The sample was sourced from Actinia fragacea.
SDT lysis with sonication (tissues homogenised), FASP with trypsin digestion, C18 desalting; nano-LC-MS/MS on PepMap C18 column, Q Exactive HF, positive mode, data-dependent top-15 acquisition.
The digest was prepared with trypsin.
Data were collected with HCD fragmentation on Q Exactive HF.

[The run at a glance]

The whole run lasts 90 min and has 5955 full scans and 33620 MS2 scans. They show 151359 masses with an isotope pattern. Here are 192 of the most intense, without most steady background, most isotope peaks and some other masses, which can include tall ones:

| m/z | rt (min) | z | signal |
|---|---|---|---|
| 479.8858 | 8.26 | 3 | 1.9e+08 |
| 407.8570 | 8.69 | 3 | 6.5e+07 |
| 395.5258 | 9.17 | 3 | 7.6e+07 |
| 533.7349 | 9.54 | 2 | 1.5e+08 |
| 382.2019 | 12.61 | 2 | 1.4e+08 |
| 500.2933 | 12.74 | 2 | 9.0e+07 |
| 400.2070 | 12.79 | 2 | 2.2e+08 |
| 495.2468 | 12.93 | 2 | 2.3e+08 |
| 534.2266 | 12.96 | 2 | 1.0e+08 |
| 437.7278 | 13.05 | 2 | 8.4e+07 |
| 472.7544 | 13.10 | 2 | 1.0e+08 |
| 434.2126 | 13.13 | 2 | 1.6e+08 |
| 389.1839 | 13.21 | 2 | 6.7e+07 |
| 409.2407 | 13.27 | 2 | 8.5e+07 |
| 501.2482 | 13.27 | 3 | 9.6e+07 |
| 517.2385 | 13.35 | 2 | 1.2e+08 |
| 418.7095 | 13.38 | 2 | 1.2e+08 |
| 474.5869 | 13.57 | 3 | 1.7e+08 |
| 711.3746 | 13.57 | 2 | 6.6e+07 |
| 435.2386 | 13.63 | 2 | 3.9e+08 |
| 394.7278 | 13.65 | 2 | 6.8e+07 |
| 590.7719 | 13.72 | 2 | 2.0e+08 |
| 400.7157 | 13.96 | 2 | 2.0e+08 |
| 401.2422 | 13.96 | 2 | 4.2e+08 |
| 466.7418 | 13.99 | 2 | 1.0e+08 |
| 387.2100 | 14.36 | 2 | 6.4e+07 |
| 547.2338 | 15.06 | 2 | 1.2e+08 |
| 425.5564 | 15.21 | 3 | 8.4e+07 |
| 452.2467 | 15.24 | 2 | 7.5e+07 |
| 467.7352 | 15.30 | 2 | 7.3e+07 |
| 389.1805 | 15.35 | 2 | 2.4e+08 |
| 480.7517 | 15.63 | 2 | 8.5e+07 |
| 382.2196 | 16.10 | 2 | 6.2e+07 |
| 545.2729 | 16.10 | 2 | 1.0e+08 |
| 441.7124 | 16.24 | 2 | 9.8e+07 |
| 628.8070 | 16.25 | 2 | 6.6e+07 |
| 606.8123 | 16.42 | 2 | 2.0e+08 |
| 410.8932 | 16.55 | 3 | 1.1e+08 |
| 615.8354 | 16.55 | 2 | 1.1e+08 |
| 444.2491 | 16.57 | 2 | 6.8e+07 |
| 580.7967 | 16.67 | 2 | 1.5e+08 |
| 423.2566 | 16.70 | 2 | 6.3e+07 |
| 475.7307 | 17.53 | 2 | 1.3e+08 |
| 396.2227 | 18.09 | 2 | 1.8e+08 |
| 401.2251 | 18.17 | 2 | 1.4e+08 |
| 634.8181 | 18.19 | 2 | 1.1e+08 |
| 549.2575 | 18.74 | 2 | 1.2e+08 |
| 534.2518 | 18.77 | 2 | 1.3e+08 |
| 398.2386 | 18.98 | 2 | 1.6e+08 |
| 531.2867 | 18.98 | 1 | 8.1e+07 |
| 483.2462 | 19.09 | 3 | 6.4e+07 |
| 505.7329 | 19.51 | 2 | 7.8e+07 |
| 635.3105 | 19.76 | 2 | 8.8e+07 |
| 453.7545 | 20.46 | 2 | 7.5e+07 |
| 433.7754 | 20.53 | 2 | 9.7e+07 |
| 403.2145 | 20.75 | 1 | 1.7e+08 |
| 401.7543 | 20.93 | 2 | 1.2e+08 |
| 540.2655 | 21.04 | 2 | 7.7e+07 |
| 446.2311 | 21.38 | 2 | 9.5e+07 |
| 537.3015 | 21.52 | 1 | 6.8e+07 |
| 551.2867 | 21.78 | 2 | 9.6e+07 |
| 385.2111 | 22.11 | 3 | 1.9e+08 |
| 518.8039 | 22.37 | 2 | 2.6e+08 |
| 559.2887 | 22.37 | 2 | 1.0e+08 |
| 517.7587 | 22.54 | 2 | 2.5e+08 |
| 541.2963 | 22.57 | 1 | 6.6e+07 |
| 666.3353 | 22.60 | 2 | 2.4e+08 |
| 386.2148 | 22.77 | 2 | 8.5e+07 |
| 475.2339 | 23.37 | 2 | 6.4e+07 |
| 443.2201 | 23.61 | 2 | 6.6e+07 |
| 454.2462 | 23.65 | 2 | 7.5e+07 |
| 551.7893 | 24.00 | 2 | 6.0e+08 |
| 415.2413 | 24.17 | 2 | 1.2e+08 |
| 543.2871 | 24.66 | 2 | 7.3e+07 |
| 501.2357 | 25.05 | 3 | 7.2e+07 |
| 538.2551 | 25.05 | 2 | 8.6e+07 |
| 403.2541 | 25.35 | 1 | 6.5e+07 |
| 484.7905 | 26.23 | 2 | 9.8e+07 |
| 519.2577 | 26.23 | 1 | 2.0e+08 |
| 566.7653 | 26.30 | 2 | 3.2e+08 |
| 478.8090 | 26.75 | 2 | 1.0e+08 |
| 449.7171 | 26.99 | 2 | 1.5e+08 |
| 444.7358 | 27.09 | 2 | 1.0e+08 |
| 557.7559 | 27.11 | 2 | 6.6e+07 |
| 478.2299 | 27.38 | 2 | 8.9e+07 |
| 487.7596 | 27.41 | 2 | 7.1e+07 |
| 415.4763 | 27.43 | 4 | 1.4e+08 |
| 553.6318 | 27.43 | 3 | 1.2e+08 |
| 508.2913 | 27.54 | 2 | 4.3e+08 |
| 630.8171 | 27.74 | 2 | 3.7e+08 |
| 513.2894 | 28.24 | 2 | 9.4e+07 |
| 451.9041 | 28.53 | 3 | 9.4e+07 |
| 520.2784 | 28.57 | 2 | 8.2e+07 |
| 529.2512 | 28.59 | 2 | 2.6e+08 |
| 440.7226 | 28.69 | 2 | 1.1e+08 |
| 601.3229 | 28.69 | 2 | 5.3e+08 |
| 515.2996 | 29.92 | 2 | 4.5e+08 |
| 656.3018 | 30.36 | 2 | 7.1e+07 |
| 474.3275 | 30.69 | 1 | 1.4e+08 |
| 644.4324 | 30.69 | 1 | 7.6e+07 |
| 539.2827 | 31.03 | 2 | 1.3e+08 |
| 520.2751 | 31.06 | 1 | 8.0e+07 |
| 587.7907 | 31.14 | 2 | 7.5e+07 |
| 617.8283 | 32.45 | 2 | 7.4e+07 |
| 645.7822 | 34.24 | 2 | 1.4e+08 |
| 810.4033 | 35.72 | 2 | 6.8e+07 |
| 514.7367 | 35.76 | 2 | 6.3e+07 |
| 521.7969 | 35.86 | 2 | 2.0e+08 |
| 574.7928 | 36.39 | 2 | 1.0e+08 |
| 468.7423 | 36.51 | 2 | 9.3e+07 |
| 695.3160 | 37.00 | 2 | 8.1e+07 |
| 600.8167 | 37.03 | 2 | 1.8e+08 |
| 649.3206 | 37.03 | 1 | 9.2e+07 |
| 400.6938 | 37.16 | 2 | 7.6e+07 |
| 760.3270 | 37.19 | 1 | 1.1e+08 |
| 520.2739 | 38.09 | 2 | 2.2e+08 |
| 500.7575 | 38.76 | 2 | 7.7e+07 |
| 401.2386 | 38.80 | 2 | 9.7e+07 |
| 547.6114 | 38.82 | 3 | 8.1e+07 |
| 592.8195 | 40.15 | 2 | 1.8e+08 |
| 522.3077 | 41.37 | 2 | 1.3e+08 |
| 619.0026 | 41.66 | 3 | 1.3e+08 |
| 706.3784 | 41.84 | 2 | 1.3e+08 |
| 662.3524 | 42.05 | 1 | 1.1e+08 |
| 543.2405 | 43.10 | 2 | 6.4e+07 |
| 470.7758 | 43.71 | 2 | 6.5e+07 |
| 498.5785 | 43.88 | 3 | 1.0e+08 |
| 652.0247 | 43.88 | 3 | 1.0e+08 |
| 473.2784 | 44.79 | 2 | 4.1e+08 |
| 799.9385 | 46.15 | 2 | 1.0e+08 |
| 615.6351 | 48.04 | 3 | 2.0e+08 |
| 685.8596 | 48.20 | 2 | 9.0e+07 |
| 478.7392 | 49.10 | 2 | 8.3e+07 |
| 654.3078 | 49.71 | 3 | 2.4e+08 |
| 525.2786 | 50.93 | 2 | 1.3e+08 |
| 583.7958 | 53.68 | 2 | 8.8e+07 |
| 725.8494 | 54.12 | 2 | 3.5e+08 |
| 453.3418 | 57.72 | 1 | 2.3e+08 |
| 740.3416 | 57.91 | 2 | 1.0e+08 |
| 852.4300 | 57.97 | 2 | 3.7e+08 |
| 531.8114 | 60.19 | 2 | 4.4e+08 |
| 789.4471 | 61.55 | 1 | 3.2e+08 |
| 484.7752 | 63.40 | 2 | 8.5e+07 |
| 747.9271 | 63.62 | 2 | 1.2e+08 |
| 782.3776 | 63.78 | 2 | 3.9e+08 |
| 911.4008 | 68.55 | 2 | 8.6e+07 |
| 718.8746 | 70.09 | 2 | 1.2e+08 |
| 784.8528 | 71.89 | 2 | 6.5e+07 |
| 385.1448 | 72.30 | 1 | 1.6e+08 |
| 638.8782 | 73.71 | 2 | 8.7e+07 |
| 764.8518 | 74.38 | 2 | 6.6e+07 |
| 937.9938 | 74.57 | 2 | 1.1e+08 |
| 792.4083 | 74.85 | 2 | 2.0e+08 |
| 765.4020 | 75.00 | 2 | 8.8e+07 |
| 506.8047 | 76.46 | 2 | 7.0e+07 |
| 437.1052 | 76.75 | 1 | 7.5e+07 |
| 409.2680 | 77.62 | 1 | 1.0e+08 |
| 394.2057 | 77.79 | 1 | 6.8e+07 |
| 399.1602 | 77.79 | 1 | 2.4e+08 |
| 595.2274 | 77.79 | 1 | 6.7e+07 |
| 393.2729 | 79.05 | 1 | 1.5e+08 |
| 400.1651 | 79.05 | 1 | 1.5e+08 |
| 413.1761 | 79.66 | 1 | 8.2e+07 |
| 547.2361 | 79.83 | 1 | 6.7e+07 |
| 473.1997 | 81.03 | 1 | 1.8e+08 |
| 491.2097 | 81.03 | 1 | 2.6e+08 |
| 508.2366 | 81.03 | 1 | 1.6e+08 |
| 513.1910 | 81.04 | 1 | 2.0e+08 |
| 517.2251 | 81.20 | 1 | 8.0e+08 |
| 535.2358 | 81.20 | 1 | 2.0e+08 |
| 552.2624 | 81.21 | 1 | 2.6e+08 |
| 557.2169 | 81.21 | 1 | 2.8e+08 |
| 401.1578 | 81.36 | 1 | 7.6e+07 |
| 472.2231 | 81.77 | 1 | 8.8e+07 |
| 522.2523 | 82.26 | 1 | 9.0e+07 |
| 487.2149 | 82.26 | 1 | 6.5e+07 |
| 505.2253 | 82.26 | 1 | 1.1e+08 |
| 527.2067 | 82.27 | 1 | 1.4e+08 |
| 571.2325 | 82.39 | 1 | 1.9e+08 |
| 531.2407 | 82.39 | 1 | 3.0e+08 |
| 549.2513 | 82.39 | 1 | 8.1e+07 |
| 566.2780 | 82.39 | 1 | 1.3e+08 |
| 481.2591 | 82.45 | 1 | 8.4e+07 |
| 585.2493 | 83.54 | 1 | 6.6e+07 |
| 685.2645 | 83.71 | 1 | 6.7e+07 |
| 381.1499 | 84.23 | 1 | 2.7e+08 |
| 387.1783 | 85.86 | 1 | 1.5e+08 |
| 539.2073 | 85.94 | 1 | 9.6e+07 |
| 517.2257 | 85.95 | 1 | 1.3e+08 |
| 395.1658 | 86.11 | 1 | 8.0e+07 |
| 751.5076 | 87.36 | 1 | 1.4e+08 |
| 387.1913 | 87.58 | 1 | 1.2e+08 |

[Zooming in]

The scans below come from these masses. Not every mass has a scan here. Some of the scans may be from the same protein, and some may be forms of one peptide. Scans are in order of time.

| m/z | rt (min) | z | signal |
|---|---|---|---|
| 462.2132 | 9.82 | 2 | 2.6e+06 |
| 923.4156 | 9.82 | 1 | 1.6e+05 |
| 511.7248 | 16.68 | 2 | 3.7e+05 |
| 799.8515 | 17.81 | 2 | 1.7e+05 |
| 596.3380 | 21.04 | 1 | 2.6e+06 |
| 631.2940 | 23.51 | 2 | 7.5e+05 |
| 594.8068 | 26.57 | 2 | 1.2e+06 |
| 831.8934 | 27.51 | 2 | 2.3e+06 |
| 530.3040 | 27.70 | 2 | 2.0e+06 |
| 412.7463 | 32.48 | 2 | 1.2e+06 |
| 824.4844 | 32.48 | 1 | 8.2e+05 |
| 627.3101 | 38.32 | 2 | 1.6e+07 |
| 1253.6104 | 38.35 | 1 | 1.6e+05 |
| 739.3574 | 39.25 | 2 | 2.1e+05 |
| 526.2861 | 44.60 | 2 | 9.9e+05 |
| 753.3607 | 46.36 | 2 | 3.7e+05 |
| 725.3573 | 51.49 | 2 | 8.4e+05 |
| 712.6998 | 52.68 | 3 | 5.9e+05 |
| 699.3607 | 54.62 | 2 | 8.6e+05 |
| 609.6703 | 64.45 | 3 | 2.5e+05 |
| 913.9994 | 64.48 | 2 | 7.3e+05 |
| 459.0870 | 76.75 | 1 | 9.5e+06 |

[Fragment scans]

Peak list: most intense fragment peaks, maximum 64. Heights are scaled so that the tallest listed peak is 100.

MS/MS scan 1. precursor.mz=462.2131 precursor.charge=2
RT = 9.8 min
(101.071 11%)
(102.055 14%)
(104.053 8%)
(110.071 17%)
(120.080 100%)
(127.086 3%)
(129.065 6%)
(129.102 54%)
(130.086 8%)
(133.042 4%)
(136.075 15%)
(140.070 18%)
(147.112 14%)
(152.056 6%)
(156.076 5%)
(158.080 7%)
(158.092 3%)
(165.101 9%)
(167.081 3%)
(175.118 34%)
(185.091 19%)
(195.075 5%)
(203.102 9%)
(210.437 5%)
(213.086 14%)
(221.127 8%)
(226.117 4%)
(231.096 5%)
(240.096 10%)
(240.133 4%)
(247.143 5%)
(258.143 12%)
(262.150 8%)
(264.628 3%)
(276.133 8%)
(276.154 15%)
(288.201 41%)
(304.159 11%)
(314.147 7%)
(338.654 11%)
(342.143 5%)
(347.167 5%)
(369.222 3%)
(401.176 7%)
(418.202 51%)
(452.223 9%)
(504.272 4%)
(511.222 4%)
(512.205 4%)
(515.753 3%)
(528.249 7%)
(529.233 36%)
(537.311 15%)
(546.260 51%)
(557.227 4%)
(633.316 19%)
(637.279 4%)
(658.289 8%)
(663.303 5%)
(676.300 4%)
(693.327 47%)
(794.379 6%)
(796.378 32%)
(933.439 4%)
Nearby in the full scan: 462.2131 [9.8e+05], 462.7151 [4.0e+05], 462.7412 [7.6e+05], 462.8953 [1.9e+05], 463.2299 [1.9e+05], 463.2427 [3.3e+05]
Annotated peaks:
175.118  y1 +R
304.159  y2 +E
418.202  y3 +N
546.260  y4 +Q
693.327  y5 +F
347.167  y5 2+
794.379  y6 +T
231.096  b2 +ET
158.092  y1-NH3
401.176  y3-NH3
528.249  y4-H2O
529.233  y4-NH3
264.628  y4-H2O 2+
676.300  y5-NH3
338.654  y5-NH3 2+
213.086  b2-H2O
102.055  a1
203.102  a2
276.133  internal-FQ
101.071  imm Q
120.080  imm F
Proposed sequence: ETFQNER
Probability: 0.99
From: NAD(P) transhydrogenase, mitochondrial (LOC116305171, A0A6P8IV90, Actinia tenebrosa)

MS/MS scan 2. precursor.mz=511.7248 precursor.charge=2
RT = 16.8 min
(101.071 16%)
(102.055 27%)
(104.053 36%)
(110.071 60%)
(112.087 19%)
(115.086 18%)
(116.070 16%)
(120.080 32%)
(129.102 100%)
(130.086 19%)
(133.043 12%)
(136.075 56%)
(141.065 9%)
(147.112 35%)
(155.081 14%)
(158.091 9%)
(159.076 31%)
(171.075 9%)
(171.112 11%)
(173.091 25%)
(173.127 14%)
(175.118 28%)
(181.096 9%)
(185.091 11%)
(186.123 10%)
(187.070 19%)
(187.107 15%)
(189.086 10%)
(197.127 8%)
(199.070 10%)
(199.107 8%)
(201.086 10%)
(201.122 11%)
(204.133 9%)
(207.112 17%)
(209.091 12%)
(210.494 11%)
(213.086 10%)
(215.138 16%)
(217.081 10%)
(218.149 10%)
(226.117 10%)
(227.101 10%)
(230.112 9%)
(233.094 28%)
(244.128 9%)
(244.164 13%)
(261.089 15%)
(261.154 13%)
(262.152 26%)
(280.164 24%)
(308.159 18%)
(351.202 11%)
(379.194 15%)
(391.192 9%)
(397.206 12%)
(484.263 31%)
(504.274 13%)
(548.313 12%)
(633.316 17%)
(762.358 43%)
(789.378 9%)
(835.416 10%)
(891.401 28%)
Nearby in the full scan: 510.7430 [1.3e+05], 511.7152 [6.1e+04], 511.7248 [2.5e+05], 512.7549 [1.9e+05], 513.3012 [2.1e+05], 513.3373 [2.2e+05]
Annotated peaks:
175.118  y1 +R
262.152  y2 +S
391.192  y3 +E
504.274  y4 +L
633.316  y5 +E
762.358  y6 +E
891.401  y7 +E
261.089  b2 +ME
158.091  y1-NH3
244.128  y4-NH3 2+
308.159  y5-H2O 2+
233.094  a2
102.055  imm E
104.053  imm M
112.087  imm R-NH3
Proposed sequence: MEEELESR
Probability: 0.99
From: Optineurin-like isoform X1 (LOC116301237, A0A6P8IH05, Actinia tenebrosa)

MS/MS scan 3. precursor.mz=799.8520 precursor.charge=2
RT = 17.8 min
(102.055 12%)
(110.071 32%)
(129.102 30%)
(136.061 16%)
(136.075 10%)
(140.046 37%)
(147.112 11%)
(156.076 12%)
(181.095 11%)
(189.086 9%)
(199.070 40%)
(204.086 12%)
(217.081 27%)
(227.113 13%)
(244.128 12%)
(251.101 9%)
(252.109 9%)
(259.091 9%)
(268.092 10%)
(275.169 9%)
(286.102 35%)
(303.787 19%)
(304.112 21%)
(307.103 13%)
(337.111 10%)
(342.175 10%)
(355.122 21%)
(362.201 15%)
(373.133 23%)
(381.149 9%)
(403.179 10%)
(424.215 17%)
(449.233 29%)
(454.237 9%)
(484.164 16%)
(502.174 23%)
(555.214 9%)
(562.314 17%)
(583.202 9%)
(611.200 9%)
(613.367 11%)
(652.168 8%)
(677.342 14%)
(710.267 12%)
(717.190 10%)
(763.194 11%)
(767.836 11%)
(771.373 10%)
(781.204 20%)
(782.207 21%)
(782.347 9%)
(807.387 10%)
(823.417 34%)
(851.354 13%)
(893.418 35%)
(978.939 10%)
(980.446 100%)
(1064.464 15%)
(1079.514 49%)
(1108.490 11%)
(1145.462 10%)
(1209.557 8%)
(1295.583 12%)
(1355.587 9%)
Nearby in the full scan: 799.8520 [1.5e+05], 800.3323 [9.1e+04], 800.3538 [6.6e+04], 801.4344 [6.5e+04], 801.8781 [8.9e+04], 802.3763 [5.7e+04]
Annotated peaks:
147.112  y1 +K
275.169  y2 +Q
362.201  y3 +S
449.233  y4 +S
562.314  y5 +I
677.342  y6 +D
893.418  y8 +SE
980.446  y9 +S
1079.514  y10 +V
1295.583  y12 +SE
217.081  b2 +ES
304.112  b3 +S
129.102  y1-H2O
199.070  b2-H2O
286.102  b3-H2O
373.133  b4-H2O
502.174  b5-H2O
102.055  a1
189.086  a2
403.179  internal-SSEV
Proposed sequence: ESSSEVSSEDISSQK
Probability: 0.99
From: Optineurin-like isoform X1 (LOC116301237, A0A6P8IH05, Actinia tenebrosa)

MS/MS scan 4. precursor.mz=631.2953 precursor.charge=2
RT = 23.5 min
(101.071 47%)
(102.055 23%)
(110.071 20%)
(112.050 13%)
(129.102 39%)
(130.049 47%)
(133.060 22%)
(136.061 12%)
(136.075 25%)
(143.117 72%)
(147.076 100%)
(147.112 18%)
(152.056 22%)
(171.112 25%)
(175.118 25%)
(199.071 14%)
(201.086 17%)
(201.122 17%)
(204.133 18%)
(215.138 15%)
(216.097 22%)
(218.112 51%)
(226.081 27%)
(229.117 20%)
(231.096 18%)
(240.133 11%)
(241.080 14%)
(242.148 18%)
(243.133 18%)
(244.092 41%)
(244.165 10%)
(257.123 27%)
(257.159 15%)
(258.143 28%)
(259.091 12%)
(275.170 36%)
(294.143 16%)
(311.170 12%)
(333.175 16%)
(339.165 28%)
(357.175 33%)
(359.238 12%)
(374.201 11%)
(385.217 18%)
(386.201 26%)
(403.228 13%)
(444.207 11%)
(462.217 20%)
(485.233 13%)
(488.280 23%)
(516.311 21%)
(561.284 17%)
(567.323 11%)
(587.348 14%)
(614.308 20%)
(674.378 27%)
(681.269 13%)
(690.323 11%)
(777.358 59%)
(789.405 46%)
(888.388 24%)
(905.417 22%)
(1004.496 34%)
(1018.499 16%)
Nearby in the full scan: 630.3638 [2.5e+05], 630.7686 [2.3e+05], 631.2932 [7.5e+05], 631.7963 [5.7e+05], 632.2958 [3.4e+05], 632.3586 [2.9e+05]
Annotated peaks:
147.112  y1 +K
204.133  y2 +G
333.175  y3 +E
462.217  y4 +E
561.284  y5 +V
690.323  y6 +E
777.358  y7 +S
905.417  y8 +Q
1018.499  y9 +L
244.092  b2 +EN
357.175  b3 +L
485.233  b4 +Q
129.102  y1-H2O
444.207  y4-H2O
888.388  y8-NH3
226.081  b2-H2O
339.165  b3-H2O
102.055  a1
216.097  a2
101.071  imm Q
Proposed sequence: ENLQSEVEEGK
Probability: 0.99
From: Optineurin-like isoform X1 (LOC116301237, A0A6P8IH05, Actinia tenebrosa)

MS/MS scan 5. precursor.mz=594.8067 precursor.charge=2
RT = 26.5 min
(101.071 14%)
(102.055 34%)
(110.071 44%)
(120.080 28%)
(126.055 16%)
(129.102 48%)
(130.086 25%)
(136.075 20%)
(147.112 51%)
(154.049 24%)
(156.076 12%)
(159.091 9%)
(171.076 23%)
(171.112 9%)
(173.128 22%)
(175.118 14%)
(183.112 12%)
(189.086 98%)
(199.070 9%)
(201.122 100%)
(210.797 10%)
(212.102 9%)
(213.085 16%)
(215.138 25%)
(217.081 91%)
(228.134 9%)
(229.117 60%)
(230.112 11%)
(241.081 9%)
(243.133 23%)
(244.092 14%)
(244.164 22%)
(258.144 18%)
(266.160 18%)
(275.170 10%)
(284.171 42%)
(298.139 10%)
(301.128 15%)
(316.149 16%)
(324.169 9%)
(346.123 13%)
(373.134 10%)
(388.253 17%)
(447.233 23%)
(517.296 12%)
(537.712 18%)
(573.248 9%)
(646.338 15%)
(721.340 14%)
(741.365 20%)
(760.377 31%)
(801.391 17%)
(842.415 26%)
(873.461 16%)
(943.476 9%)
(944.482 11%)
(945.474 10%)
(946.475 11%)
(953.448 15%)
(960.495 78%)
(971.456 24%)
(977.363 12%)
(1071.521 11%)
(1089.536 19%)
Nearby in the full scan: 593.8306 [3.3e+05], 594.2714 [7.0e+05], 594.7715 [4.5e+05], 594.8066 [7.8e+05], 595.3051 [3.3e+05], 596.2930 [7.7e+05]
Annotated peaks:
147.112  y1 +K
275.170  y2 +Q
388.253  y3 +L
517.296  y4 +E
646.338  y5 +E
760.377  y6 +N
873.461  y7 +L
960.495  y8 +S
1089.536  y9 +E
229.117  b2 +VE
316.149  b3 +S
129.102  y1-H2O
130.086  y1-NH3
258.144  y2-NH3
943.476  y8-NH3
1071.521  y9-H2O
298.139  b3-H2O
201.122  a2
373.134  internal-NEE
101.071  imm Q
102.055  imm E
944.482  y8-NH3 iso1
Proposed sequence: VESLNEELQK
Probability: 0.99
From: Optineurin-like isoform X1 (LOC116301237, A0A6P8IH05, Actinia tenebrosa)

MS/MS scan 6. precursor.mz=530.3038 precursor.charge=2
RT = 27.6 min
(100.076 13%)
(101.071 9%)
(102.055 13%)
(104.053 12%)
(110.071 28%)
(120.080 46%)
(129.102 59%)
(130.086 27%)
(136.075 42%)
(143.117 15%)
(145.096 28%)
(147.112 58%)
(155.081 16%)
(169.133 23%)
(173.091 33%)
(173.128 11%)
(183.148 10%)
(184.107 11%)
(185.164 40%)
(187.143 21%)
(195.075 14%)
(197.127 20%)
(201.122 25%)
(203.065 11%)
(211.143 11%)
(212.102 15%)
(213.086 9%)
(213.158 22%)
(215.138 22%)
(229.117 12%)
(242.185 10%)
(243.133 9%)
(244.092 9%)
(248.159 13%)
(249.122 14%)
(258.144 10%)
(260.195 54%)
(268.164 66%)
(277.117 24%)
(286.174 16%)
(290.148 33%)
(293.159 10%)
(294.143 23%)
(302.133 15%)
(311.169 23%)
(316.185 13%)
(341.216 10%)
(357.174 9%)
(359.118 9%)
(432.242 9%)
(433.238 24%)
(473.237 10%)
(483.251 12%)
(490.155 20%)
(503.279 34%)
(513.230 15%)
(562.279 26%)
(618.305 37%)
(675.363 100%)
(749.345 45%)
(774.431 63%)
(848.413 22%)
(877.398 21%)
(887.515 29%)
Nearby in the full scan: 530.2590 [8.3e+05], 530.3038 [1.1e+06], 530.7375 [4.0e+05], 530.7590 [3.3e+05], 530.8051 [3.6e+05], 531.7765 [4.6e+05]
Annotated peaks:
147.112  y1 +K
248.159  y2 +T
433.238  y4 +NA
562.279  y5 +E
675.363  y6 +L
774.431  y7 +V
887.515  y8 +L
173.091  b2 +AT
286.174  b3 +L
129.102  y1-H2O
130.086  y1-NH3
155.081  b2-H2O
268.164  b3-H2O
145.096  a2
357.174  internal-LEN
102.055  imm E
Proposed sequence: ATLVLENATK
Probability: 0.99
From: Fimbrin-like (LOC116302936, A0A6P8IPB3, Actinia tenebrosa)

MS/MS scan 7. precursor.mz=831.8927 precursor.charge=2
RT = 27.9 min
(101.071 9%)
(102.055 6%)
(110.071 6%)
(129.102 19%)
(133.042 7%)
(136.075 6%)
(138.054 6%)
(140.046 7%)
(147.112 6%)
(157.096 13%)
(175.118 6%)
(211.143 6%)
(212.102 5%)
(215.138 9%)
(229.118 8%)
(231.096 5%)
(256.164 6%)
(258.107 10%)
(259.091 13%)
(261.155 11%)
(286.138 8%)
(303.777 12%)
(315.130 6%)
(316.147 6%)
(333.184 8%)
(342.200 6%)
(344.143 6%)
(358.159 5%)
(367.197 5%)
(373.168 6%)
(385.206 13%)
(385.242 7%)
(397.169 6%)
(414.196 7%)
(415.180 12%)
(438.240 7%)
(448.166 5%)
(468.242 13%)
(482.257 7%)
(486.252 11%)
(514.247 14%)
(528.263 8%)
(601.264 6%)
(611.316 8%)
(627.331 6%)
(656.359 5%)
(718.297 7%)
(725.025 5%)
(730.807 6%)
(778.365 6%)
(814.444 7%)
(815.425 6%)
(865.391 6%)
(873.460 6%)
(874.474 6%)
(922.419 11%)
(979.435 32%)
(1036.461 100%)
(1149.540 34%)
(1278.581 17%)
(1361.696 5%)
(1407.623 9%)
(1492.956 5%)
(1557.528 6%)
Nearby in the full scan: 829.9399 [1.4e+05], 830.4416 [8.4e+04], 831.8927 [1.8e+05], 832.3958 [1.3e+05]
Annotated peaks:
175.118  y1 +R
333.184  y3 +GT
778.365  y8
865.391  y9 +S
922.419  y10 +G
979.435  y11 +G
1036.461  y12 +G
1149.540  y13 +I
1278.581  y14 +E
1407.623  y15 +E
157.096  b2 +VG
256.164  b3 +V
385.206  b4 +E
514.247  b5 +E
627.331  b6 +I
367.197  b4-H2O
129.102  a2
486.252  a5
229.118  internal-VE
231.096  internal-EE-CO
258.107  internal-AEG
259.091  internal-EE
286.138  internal-GVE
358.159  internal-VEE
415.180  internal-GVEE
102.055  imm E
Proposed sequence: VGVEEIGGGSSASAEGTR
Probability: 0.90
From: Fimbrin-like (LOC116302936, A0A6P8IPB3, Actinia tenebrosa)

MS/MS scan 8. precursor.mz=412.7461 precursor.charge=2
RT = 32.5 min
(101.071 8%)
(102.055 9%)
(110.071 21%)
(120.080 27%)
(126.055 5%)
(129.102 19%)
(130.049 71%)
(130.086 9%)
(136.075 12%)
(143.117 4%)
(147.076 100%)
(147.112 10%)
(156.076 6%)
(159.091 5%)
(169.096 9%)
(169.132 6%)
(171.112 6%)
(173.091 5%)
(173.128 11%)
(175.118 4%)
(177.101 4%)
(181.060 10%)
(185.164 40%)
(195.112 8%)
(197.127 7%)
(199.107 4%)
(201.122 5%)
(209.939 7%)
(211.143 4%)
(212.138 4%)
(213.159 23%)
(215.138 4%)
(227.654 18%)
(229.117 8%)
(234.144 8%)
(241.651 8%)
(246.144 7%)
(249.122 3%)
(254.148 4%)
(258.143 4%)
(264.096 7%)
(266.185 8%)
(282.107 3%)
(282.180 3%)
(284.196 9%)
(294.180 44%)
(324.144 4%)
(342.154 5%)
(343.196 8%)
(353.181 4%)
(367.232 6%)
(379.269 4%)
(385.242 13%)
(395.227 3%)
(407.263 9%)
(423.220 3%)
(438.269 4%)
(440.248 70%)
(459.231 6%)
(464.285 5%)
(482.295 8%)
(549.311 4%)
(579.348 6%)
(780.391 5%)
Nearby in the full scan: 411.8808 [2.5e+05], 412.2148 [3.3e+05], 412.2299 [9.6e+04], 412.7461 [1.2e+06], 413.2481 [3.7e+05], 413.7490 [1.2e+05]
Annotated peaks:
147.076  y1 +Q
246.144  y2 +V
343.196  y3 +P
440.248  y4 +P
385.242  b4
482.295  b5 +P
579.348  b6 +P
130.049  y1-NH3
229.117  y2-NH3
423.220  y4-NH3
254.148  b3-H2O
367.232  b4-H2O
464.285  b5-H2O
169.132  internal-PV-CO
173.128  internal-SL-CO
195.112  internal-PP
197.127  internal-PV
201.122  internal-SL
211.143  internal-LP
294.180  internal-PPV
395.227  internal-SLPP
407.263  internal-LPPV
101.071  imm Q
Proposed sequence: LASLPPVQ
Probability: 0.95
From: hydroxyacid-oxoacid transhydrogenase (LOC116290005, A0A6P8HB39, Actinia tenebrosa)

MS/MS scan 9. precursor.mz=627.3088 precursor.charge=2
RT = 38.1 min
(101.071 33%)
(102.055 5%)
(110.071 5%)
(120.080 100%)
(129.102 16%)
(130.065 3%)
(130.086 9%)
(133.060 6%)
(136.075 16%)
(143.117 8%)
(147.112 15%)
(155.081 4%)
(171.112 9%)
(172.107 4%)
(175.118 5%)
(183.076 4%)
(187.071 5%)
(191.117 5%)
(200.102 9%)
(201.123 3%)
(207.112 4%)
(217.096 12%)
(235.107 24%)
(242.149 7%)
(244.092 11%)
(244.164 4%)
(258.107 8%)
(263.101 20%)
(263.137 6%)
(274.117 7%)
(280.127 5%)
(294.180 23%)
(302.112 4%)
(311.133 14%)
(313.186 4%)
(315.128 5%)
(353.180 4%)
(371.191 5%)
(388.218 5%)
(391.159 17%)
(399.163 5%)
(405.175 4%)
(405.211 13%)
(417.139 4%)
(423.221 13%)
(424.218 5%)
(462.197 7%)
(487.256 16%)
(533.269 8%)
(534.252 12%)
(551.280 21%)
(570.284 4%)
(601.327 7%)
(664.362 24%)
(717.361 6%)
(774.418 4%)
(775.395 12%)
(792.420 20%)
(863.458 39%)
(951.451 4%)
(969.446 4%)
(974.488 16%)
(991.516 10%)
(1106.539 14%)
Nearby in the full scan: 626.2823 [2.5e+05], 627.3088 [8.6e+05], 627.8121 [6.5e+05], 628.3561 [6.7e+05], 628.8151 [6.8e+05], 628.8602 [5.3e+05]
Annotated peaks:
147.112  y1 +K
294.180  y2 +F
423.221  y3 +E
551.280  y4 +Q
664.362  y5 +I
792.420  y6 +Q
863.458  y7 +A
991.516  y8 +Q
1106.539  y9 +D
263.101  b2 +FD
391.159  b3 +Q
462.197  b4 +A
129.102  y1-H2O
130.086  y1-NH3
405.211  y3-H2O
533.269  y4-H2O
534.252  y4-NH3
775.395  y6-NH3
974.488  y8-NH3
487.256  y8-H2O 2+
235.107  a2
172.107  internal-QA-CO
200.102  internal-QA
242.149  internal-QI
244.092  internal-DQ
258.107  internal-QE
313.186  internal-AQI
315.128  internal-DQA
353.180  internal-IQE-H2O
371.191  internal-IQE
405.175  internal-QEF
101.071  imm Q
102.055  imm E
120.080  imm F
Proposed sequence: FDQAQIQEFK
Probability: 0.99
From: Myosin regulatory light polypeptide 9-like (LOC116302469, A0A6P8ILE7, Actinia tenebrosa)

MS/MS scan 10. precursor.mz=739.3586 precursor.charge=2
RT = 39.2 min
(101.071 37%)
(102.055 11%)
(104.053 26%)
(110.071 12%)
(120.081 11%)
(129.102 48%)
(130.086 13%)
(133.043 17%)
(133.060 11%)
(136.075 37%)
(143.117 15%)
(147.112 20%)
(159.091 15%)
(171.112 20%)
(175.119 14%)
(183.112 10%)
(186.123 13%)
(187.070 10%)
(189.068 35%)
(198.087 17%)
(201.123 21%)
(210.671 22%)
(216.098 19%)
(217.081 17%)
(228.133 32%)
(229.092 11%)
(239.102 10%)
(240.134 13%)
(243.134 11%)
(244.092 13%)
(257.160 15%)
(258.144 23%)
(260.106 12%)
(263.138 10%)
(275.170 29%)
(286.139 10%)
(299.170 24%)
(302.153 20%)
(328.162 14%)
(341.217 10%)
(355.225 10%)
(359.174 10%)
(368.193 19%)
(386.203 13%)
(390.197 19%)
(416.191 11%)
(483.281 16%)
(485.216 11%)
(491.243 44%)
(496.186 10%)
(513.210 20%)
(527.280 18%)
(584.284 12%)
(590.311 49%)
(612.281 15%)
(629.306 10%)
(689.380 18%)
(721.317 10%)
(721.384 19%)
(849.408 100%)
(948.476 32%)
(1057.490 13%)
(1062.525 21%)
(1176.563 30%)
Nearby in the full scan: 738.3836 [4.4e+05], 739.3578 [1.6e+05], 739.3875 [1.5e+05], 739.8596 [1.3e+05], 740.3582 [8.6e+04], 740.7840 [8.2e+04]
Annotated peaks:
147.112  y1 +K
275.170  y2 +Q
390.197  y3 +D
491.243  y4 +T
590.311  y5 +V
689.380  y6 +V
849.408  y7 +C(cam)
948.476  y8 +V
1062.525  y9 +N
1176.563  y10 +N
189.068  b2 +MG
302.153  b3 +L
416.191  b4 +N
629.306  b6 +NV
129.102  y1-H2O
130.086  y1-NH3
257.160  y2-H2O
258.144  y2-NH3
513.210  b5-NH3
612.281  b6-NH3
143.117  internal-GL-CO
171.112  internal-GL
183.112  internal-VT-H2O
201.123  internal-VT
216.098  internal-DQ-CO
217.081  internal-TD
228.133  internal-LN
229.092  internal-NN
244.092  internal-DQ
260.106  internal-VC(cam)
328.162  internal-NNV
359.174  internal-VC(cam)V
101.071  imm Q
104.053  imm M
133.043  imm C(cam)
Proposed sequence: MGLNNVC(cam)VVTDQK
Probability: 0.99
From: hydroxyacid-oxoacid transhydrogenase (LOC116290005, A0A6P8HB39, Actinia tenebrosa)

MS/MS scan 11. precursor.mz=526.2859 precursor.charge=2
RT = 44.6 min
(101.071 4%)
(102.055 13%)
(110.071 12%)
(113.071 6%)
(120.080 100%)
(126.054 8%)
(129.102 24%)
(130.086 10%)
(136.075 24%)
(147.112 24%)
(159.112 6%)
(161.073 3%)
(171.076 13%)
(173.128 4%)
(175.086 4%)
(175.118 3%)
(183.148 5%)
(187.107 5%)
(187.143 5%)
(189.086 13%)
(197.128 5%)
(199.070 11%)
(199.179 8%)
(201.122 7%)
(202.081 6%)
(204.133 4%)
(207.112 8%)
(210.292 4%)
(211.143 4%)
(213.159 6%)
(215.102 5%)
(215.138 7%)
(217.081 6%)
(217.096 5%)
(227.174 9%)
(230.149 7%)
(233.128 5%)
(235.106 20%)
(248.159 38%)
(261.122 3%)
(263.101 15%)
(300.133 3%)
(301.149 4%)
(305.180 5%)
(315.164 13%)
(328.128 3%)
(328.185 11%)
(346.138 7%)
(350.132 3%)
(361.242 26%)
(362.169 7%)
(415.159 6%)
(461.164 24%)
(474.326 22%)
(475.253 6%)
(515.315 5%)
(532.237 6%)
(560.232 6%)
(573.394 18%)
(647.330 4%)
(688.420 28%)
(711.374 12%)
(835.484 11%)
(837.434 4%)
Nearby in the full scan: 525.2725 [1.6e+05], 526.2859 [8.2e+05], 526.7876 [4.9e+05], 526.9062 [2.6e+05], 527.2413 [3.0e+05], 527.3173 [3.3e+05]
Annotated peaks:
147.112  y1 +K
248.159  y2 +T
361.242  y3 +I
474.326  y4 +I
573.394  y5 +V
688.420  y6 +D
835.484  y7 +F
217.081  b2 +ES
129.102  y1-H2O
130.086  y1-NH3
230.149  y2-H2O
199.070  b2-H2O
346.138  b3-H2O
461.164  b4-H2O
560.232  b5-H2O
102.055  a1
189.086  a2
187.107  internal-DV-CO
187.143  internal-IT-CO
197.128  internal-IT-H2O
199.179  internal-II-CO
207.112  internal-SF-CO
213.159  internal-VI
215.102  internal-DV
215.138  internal-IT
217.096  internal-SF-H2O
227.174  internal-II
235.106  internal-SF
263.101  internal-FD
328.185  internal-DVI
350.132  internal-SFD
362.169  internal-FDV
475.253  internal-FDVI
120.080  imm F
Proposed sequence: ESFDVIITK
Probability: 0.99
From: Glutamate-rich protein 3-like isoform X1 (LOC116299761, A0A6P8I702, Actinia tenebrosa)

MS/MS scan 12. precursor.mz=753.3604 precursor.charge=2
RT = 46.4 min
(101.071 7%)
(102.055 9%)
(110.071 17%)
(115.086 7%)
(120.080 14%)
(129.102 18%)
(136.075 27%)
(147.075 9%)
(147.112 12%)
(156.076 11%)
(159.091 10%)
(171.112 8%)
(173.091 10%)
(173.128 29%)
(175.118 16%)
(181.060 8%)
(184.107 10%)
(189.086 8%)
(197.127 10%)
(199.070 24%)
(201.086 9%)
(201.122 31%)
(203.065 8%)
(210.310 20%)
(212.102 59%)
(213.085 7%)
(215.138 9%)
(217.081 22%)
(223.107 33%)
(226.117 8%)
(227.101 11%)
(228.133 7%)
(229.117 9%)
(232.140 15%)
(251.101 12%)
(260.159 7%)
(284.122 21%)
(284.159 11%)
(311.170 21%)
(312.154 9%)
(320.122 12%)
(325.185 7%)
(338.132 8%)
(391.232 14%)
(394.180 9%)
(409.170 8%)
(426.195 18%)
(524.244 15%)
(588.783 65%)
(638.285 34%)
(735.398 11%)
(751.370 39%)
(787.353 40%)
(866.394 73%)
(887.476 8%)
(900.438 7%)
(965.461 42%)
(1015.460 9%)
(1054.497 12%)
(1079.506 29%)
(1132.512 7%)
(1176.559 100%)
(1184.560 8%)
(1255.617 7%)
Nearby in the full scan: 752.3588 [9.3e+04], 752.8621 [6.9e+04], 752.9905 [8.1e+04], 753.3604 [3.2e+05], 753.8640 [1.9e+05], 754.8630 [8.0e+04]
Annotated peaks:
175.118  y1 +R
232.140  y2 +G
524.244  y4 +YE
638.285  y5 +N
751.370  y6 +I
866.394  y7 +D
965.461  y8 +V
1079.506  y9 +N
1176.559  y10 +P
588.783  y10 2+
217.081  b2 +ES
199.070  b2-H2O
312.154  b3-H2O
102.055  a1
189.086  a2
173.128  internal-SL-CO
184.107  internal-PN-CO
201.122  internal-SL
212.102  internal-PN
228.133  internal-IN
229.117  internal-DI
311.170  internal-PNV
325.185  internal-LPN
426.195  internal-PNVD
136.075  imm Y
Proposed sequence: ESLPNVDINYEGR
Probability: 0.99
From: Active breakpoint cluster region-related protein-like (LOC116293972, A0A6P8HXE2, Actinia tenebrosa)

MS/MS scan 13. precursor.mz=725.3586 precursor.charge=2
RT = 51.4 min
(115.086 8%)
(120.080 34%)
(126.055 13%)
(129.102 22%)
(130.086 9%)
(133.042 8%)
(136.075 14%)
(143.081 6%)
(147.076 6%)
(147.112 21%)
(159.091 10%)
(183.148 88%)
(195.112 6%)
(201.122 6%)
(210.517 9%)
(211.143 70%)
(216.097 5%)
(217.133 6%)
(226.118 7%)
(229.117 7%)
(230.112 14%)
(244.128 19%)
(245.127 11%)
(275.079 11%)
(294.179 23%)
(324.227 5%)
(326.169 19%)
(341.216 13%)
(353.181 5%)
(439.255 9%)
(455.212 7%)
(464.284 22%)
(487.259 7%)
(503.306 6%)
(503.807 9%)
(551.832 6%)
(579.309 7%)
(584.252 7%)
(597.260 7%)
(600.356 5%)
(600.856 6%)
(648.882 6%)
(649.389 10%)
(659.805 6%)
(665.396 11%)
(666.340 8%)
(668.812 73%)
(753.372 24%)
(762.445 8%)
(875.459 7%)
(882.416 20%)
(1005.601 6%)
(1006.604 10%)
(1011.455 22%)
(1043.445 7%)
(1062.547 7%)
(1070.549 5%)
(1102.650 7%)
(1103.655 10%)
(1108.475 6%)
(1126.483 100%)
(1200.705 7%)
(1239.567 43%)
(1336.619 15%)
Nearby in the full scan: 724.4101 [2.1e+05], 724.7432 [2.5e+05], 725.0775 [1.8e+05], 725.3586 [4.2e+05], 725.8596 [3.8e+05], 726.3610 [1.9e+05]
Annotated peaks:
147.112  y1 +K
294.179  y2 +F
464.284  y4 +GL
579.309  y5 +D
666.340  y6 +S
753.372  y7 +S
882.416  y8 +E
1011.455  y9 +E
1126.483  y10 +D
1239.567  y11 +I
1336.619  y12 +P
668.812  y12 2+
211.143  b2 +LP
324.227  b3 +I
439.255  b4 +D
1043.445  b10
129.102  y1-H2O
130.086  y1-NH3
1108.475  y10-H2O
659.805  y12-H2O 2+
183.148  a2
201.122  internal-ID-CO
229.117  internal-ID
326.169  internal-PID
455.212  internal-PIDE
584.252  internal-PIDEE
120.080  imm F
Proposed sequence: LPIDEESSDGLFK
Probability: 0.99
From: Fimbrin-like (LOC116302936, A0A6P8IPB3, Actinia tenebrosa)

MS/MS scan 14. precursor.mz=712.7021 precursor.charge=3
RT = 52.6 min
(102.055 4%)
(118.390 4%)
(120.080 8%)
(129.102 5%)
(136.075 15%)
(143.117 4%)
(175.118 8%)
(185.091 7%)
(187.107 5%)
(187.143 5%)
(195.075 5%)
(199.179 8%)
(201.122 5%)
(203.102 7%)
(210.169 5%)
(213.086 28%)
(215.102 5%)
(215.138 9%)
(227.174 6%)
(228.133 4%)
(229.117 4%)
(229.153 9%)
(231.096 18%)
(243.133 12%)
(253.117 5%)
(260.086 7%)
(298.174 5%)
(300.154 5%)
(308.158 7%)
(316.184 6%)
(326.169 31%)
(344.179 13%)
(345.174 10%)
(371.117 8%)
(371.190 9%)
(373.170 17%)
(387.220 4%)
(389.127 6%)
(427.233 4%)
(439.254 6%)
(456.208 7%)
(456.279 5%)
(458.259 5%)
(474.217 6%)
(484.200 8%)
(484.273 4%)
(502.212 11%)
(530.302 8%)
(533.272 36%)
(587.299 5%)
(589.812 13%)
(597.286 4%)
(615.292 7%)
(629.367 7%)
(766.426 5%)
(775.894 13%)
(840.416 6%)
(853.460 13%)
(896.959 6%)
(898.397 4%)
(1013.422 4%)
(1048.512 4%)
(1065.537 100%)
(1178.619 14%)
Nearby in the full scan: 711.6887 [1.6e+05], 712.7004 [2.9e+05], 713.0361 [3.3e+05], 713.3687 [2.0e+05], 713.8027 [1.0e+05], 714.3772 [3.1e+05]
Annotated peaks:
175.118  y1 +R
530.302  y4 +QNL
629.367  y5 +V
766.426  y6 +H
853.460  y7 +S
427.233  y7 2+
1065.537  y9 +PD
533.272  y9 2+
1178.619  y10 +L
589.812  y10 2+
775.894  y14 2+
840.416  y15 2+ +E
896.959  y16 2+ +L
231.096  b2 +ET
344.179  b3 +I
1048.512  y9-NH3
213.086  b2-H2O
326.169  b3-H2O
439.254  b4-H2O
102.055  a1
203.102  a2
316.184  a3
187.143  internal-TI-CO
199.179  internal-IL-CO
201.122  internal-DI-CO
215.138  internal-TI
227.174  internal-IL
228.133  internal-VQ
229.117  internal-DI
243.133  internal-LE
260.086  internal-GSD
300.154  internal-LEG
373.170  internal-GSDI
389.127  internal-EGSD
Proposed sequence: ETILEGSDILPDSHVQNLR
Probability: 0.99
From: gamma-glutamylcyclotransferase (LOC116287196, A0A6P8H2P5, Actinia tenebrosa)

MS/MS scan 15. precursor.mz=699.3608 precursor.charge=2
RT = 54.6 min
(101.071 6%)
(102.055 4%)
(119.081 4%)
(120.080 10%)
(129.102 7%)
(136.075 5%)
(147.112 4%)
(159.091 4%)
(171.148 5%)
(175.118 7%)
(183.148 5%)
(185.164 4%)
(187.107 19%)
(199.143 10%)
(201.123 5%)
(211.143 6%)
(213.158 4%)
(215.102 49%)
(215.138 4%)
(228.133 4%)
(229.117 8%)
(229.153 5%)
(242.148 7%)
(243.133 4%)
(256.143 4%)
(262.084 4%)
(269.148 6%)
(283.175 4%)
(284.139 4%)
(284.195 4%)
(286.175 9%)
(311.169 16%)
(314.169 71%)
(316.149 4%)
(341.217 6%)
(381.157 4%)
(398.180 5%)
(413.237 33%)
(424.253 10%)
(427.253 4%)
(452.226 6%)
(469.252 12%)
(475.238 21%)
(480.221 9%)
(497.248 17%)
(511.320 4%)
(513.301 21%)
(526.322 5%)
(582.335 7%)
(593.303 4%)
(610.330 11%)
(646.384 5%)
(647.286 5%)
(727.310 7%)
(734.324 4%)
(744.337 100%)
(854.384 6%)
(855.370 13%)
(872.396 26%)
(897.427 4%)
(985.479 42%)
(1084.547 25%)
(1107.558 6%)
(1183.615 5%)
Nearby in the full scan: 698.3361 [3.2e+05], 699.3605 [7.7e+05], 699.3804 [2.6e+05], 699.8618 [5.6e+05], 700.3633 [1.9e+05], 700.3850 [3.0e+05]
Annotated peaks:
175.118  y1 +R
475.238  y3 +WN
647.286  y5 +GD
744.337  y6 +P
872.396  y7 +Q
985.479  y8 +L
1084.547  y9 +V
1183.615  y10 +V
215.102  b2 +DV
314.169  b3 +V
413.237  b4 +V
526.322  b5 +L
727.310  y6-NH3
854.384  y7-H2O
855.370  y7-NH3
187.107  a2
286.175  a3
171.148  internal-VV-CO
185.164  internal-VL-CO
199.143  internal-VV
213.158  internal-VL
242.148  internal-LQ
341.217  internal-VLQ
101.071  imm Q
159.091  imm W
Proposed sequence: DVVVLQPGDWNR
Probability: 0.99
From: Coiled-coil domain-containing protein 173-like (LOC116288585, A0A6P8HF55, Actinia tenebrosa)

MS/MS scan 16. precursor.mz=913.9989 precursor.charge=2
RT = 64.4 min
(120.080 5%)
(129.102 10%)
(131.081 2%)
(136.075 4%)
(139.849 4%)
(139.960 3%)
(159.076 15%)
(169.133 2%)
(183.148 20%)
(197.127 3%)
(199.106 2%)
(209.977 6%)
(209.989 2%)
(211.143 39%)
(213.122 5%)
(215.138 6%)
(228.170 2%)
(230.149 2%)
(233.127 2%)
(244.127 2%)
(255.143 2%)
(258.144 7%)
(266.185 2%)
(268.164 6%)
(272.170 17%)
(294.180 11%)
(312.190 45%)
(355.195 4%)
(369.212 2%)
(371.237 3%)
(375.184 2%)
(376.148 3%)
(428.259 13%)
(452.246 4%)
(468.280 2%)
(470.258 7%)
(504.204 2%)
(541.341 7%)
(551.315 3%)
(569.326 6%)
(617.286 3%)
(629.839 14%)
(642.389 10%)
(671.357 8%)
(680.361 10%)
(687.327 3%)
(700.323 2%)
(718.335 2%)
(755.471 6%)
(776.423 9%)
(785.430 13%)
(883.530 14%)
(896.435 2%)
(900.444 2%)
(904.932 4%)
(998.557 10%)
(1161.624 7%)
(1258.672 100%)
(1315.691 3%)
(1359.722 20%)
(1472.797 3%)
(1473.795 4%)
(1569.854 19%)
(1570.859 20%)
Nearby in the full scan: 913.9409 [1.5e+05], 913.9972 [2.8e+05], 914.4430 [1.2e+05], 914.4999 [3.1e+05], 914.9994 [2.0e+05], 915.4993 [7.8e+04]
Annotated peaks:
272.170  y2 +PR
371.237  y3 +V
428.259  y4 +G
541.341  y5 +I
642.389  y6 +T
755.471  y7 +L
883.530  y8 +Q
998.557  y9 +D
1161.624  y10 +Y
1258.672  y11 +P
629.839  y11 2+
1359.722  y12 +T
680.361  y12 2+
1472.797  y13 +L
1569.854  y14 +P
785.430  y14 2+
159.076  b2 +SA
258.144  b3 +V
355.195  b4 +P
468.280  b5 +L
569.326  b6 +T
255.143  y2-NH3
671.357  y12-H2O 2+
776.423  y14-H2O 2+
551.315  b6-H2O
131.081  a2
230.149  a3
169.133  internal-VP-CO
183.148  internal-PL-CO
197.127  internal-VP
199.106  internal-TP
211.143  internal-PL
215.138  internal-LT
268.164  internal-AVP
294.180  internal-PLT-H2O
312.190  internal-PLT
376.148  internal-PYD
504.204  internal-PYDQ
617.286  internal-PYDQL
687.327  internal-PLTPYD
718.335  internal-PYDQLT
136.075  imm Y
1473.795  y13 iso1
1570.859  y14 iso1
Proposed sequence: SAVPLTPYDQLTIGVPR
Probability: 0.99
From: NAD(P) transhydrogenase, mitochondrial (LOC116305171, A0A6P8IV90, Actinia tenebrosa)

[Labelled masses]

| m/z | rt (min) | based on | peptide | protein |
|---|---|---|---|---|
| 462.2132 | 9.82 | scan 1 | ETFQNER | NAD(P) transhydrogenase, mitochondrial (A0A6P8IV90) |
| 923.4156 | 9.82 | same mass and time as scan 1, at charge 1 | ETFQNER | NAD(P) transhydrogenase, mitochondrial (A0A6P8IV90) |
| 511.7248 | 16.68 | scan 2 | MEEELESR | Optineurin-like isoform X1 (A0A6P8IH05) |
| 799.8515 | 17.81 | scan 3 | ESSSEVSSEDISSQK | Optineurin-like isoform X1 (A0A6P8IH05) |
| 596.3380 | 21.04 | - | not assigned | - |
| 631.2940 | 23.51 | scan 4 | ENLQSEVEEGK | Optineurin-like isoform X1 (A0A6P8IH05) |
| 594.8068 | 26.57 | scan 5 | VESLNEELQK | Optineurin-like isoform X1 (A0A6P8IH05) |
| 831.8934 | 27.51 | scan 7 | VGVEEIGGGSSASAEGTR | Fimbrin-like (A0A6P8IPB3) |
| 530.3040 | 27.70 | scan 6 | ATLVLENATK | Fimbrin-like (A0A6P8IPB3) |
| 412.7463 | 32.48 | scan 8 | LASLPPVQ | hydroxyacid-oxoacid transhydrogenase (A0A6P8HB39) |
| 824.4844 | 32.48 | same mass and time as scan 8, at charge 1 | LASLPPVQ | hydroxyacid-oxoacid transhydrogenase (A0A6P8HB39) |
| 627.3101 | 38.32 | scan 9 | FDQAQIQEFK | Myosin regulatory light polypeptide 9-like (A0A6P8ILE7) |
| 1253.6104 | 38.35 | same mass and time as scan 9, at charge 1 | FDQAQIQEFK | Myosin regulatory light polypeptide 9-like (A0A6P8ILE7) |
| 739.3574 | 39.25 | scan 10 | MGLNNVC(cam)VVTDQK | hydroxyacid-oxoacid transhydrogenase (A0A6P8HB39) |
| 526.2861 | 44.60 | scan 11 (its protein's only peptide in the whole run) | ESFDVIITK | Glutamate-rich protein 3-like isoform X1 (A0A6P8I702) (rests on one peptide) |
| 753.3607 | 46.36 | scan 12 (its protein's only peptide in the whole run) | ESLPNVDINYEGR | Active breakpoint cluster region-related protein-like (A0A6P8HXE2) (rests on one peptide) |
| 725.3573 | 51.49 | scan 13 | LPIDEESSDGLFK | Fimbrin-like (A0A6P8IPB3) |
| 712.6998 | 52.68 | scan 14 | ETILEGSDILPDSHVQNLR | gamma-glutamylcyclotransferase (A0A6P8H2P5) |
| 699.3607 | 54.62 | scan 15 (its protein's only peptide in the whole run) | DVVVLQPGDWNR | Coiled-coil domain-containing protein 173-like (A0A6P8HF55) (rests on one peptide) |
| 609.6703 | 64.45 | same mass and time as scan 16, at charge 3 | SAVPLTPYDQLTIGVPR | NAD(P) transhydrogenase, mitochondrial (A0A6P8IV90) |
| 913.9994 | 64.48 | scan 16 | SAVPLTPYDQLTIGVPR | NAD(P) transhydrogenase, mitochondrial (A0A6P8IV90) |
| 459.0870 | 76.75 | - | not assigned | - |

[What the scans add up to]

- Scans 1 and 16: 2 peptides of NAD(P) transhydrogenase, mitochondrial (LOC116305171, A0A6P8IV90, Actinia tenebrosa). These scans cover residues 68-91 of its 1091 residues.
- Scans 2, 3, 4 and 5: 4 peptides of Optineurin-like isoform X1 (LOC116301237, A0A6P8IH05, Actinia tenebrosa). These scans cover residues 223-237, 320-329, 452-459 and 489-499 of its 873 residues.
- Scans 6, 7 and 13: 3 peptides of Fimbrin-like (LOC116302936, A0A6P8IPB3, Actinia tenebrosa). These scans cover residues 83-100, 130-142 and 315-324 of its 605 residues.
- Scans 8 and 10: 2 peptides of hydroxyacid-oxoacid transhydrogenase (LOC116290005, A0A6P8HB39, Actinia tenebrosa). These scans cover residues 78-98 of its 475 residues.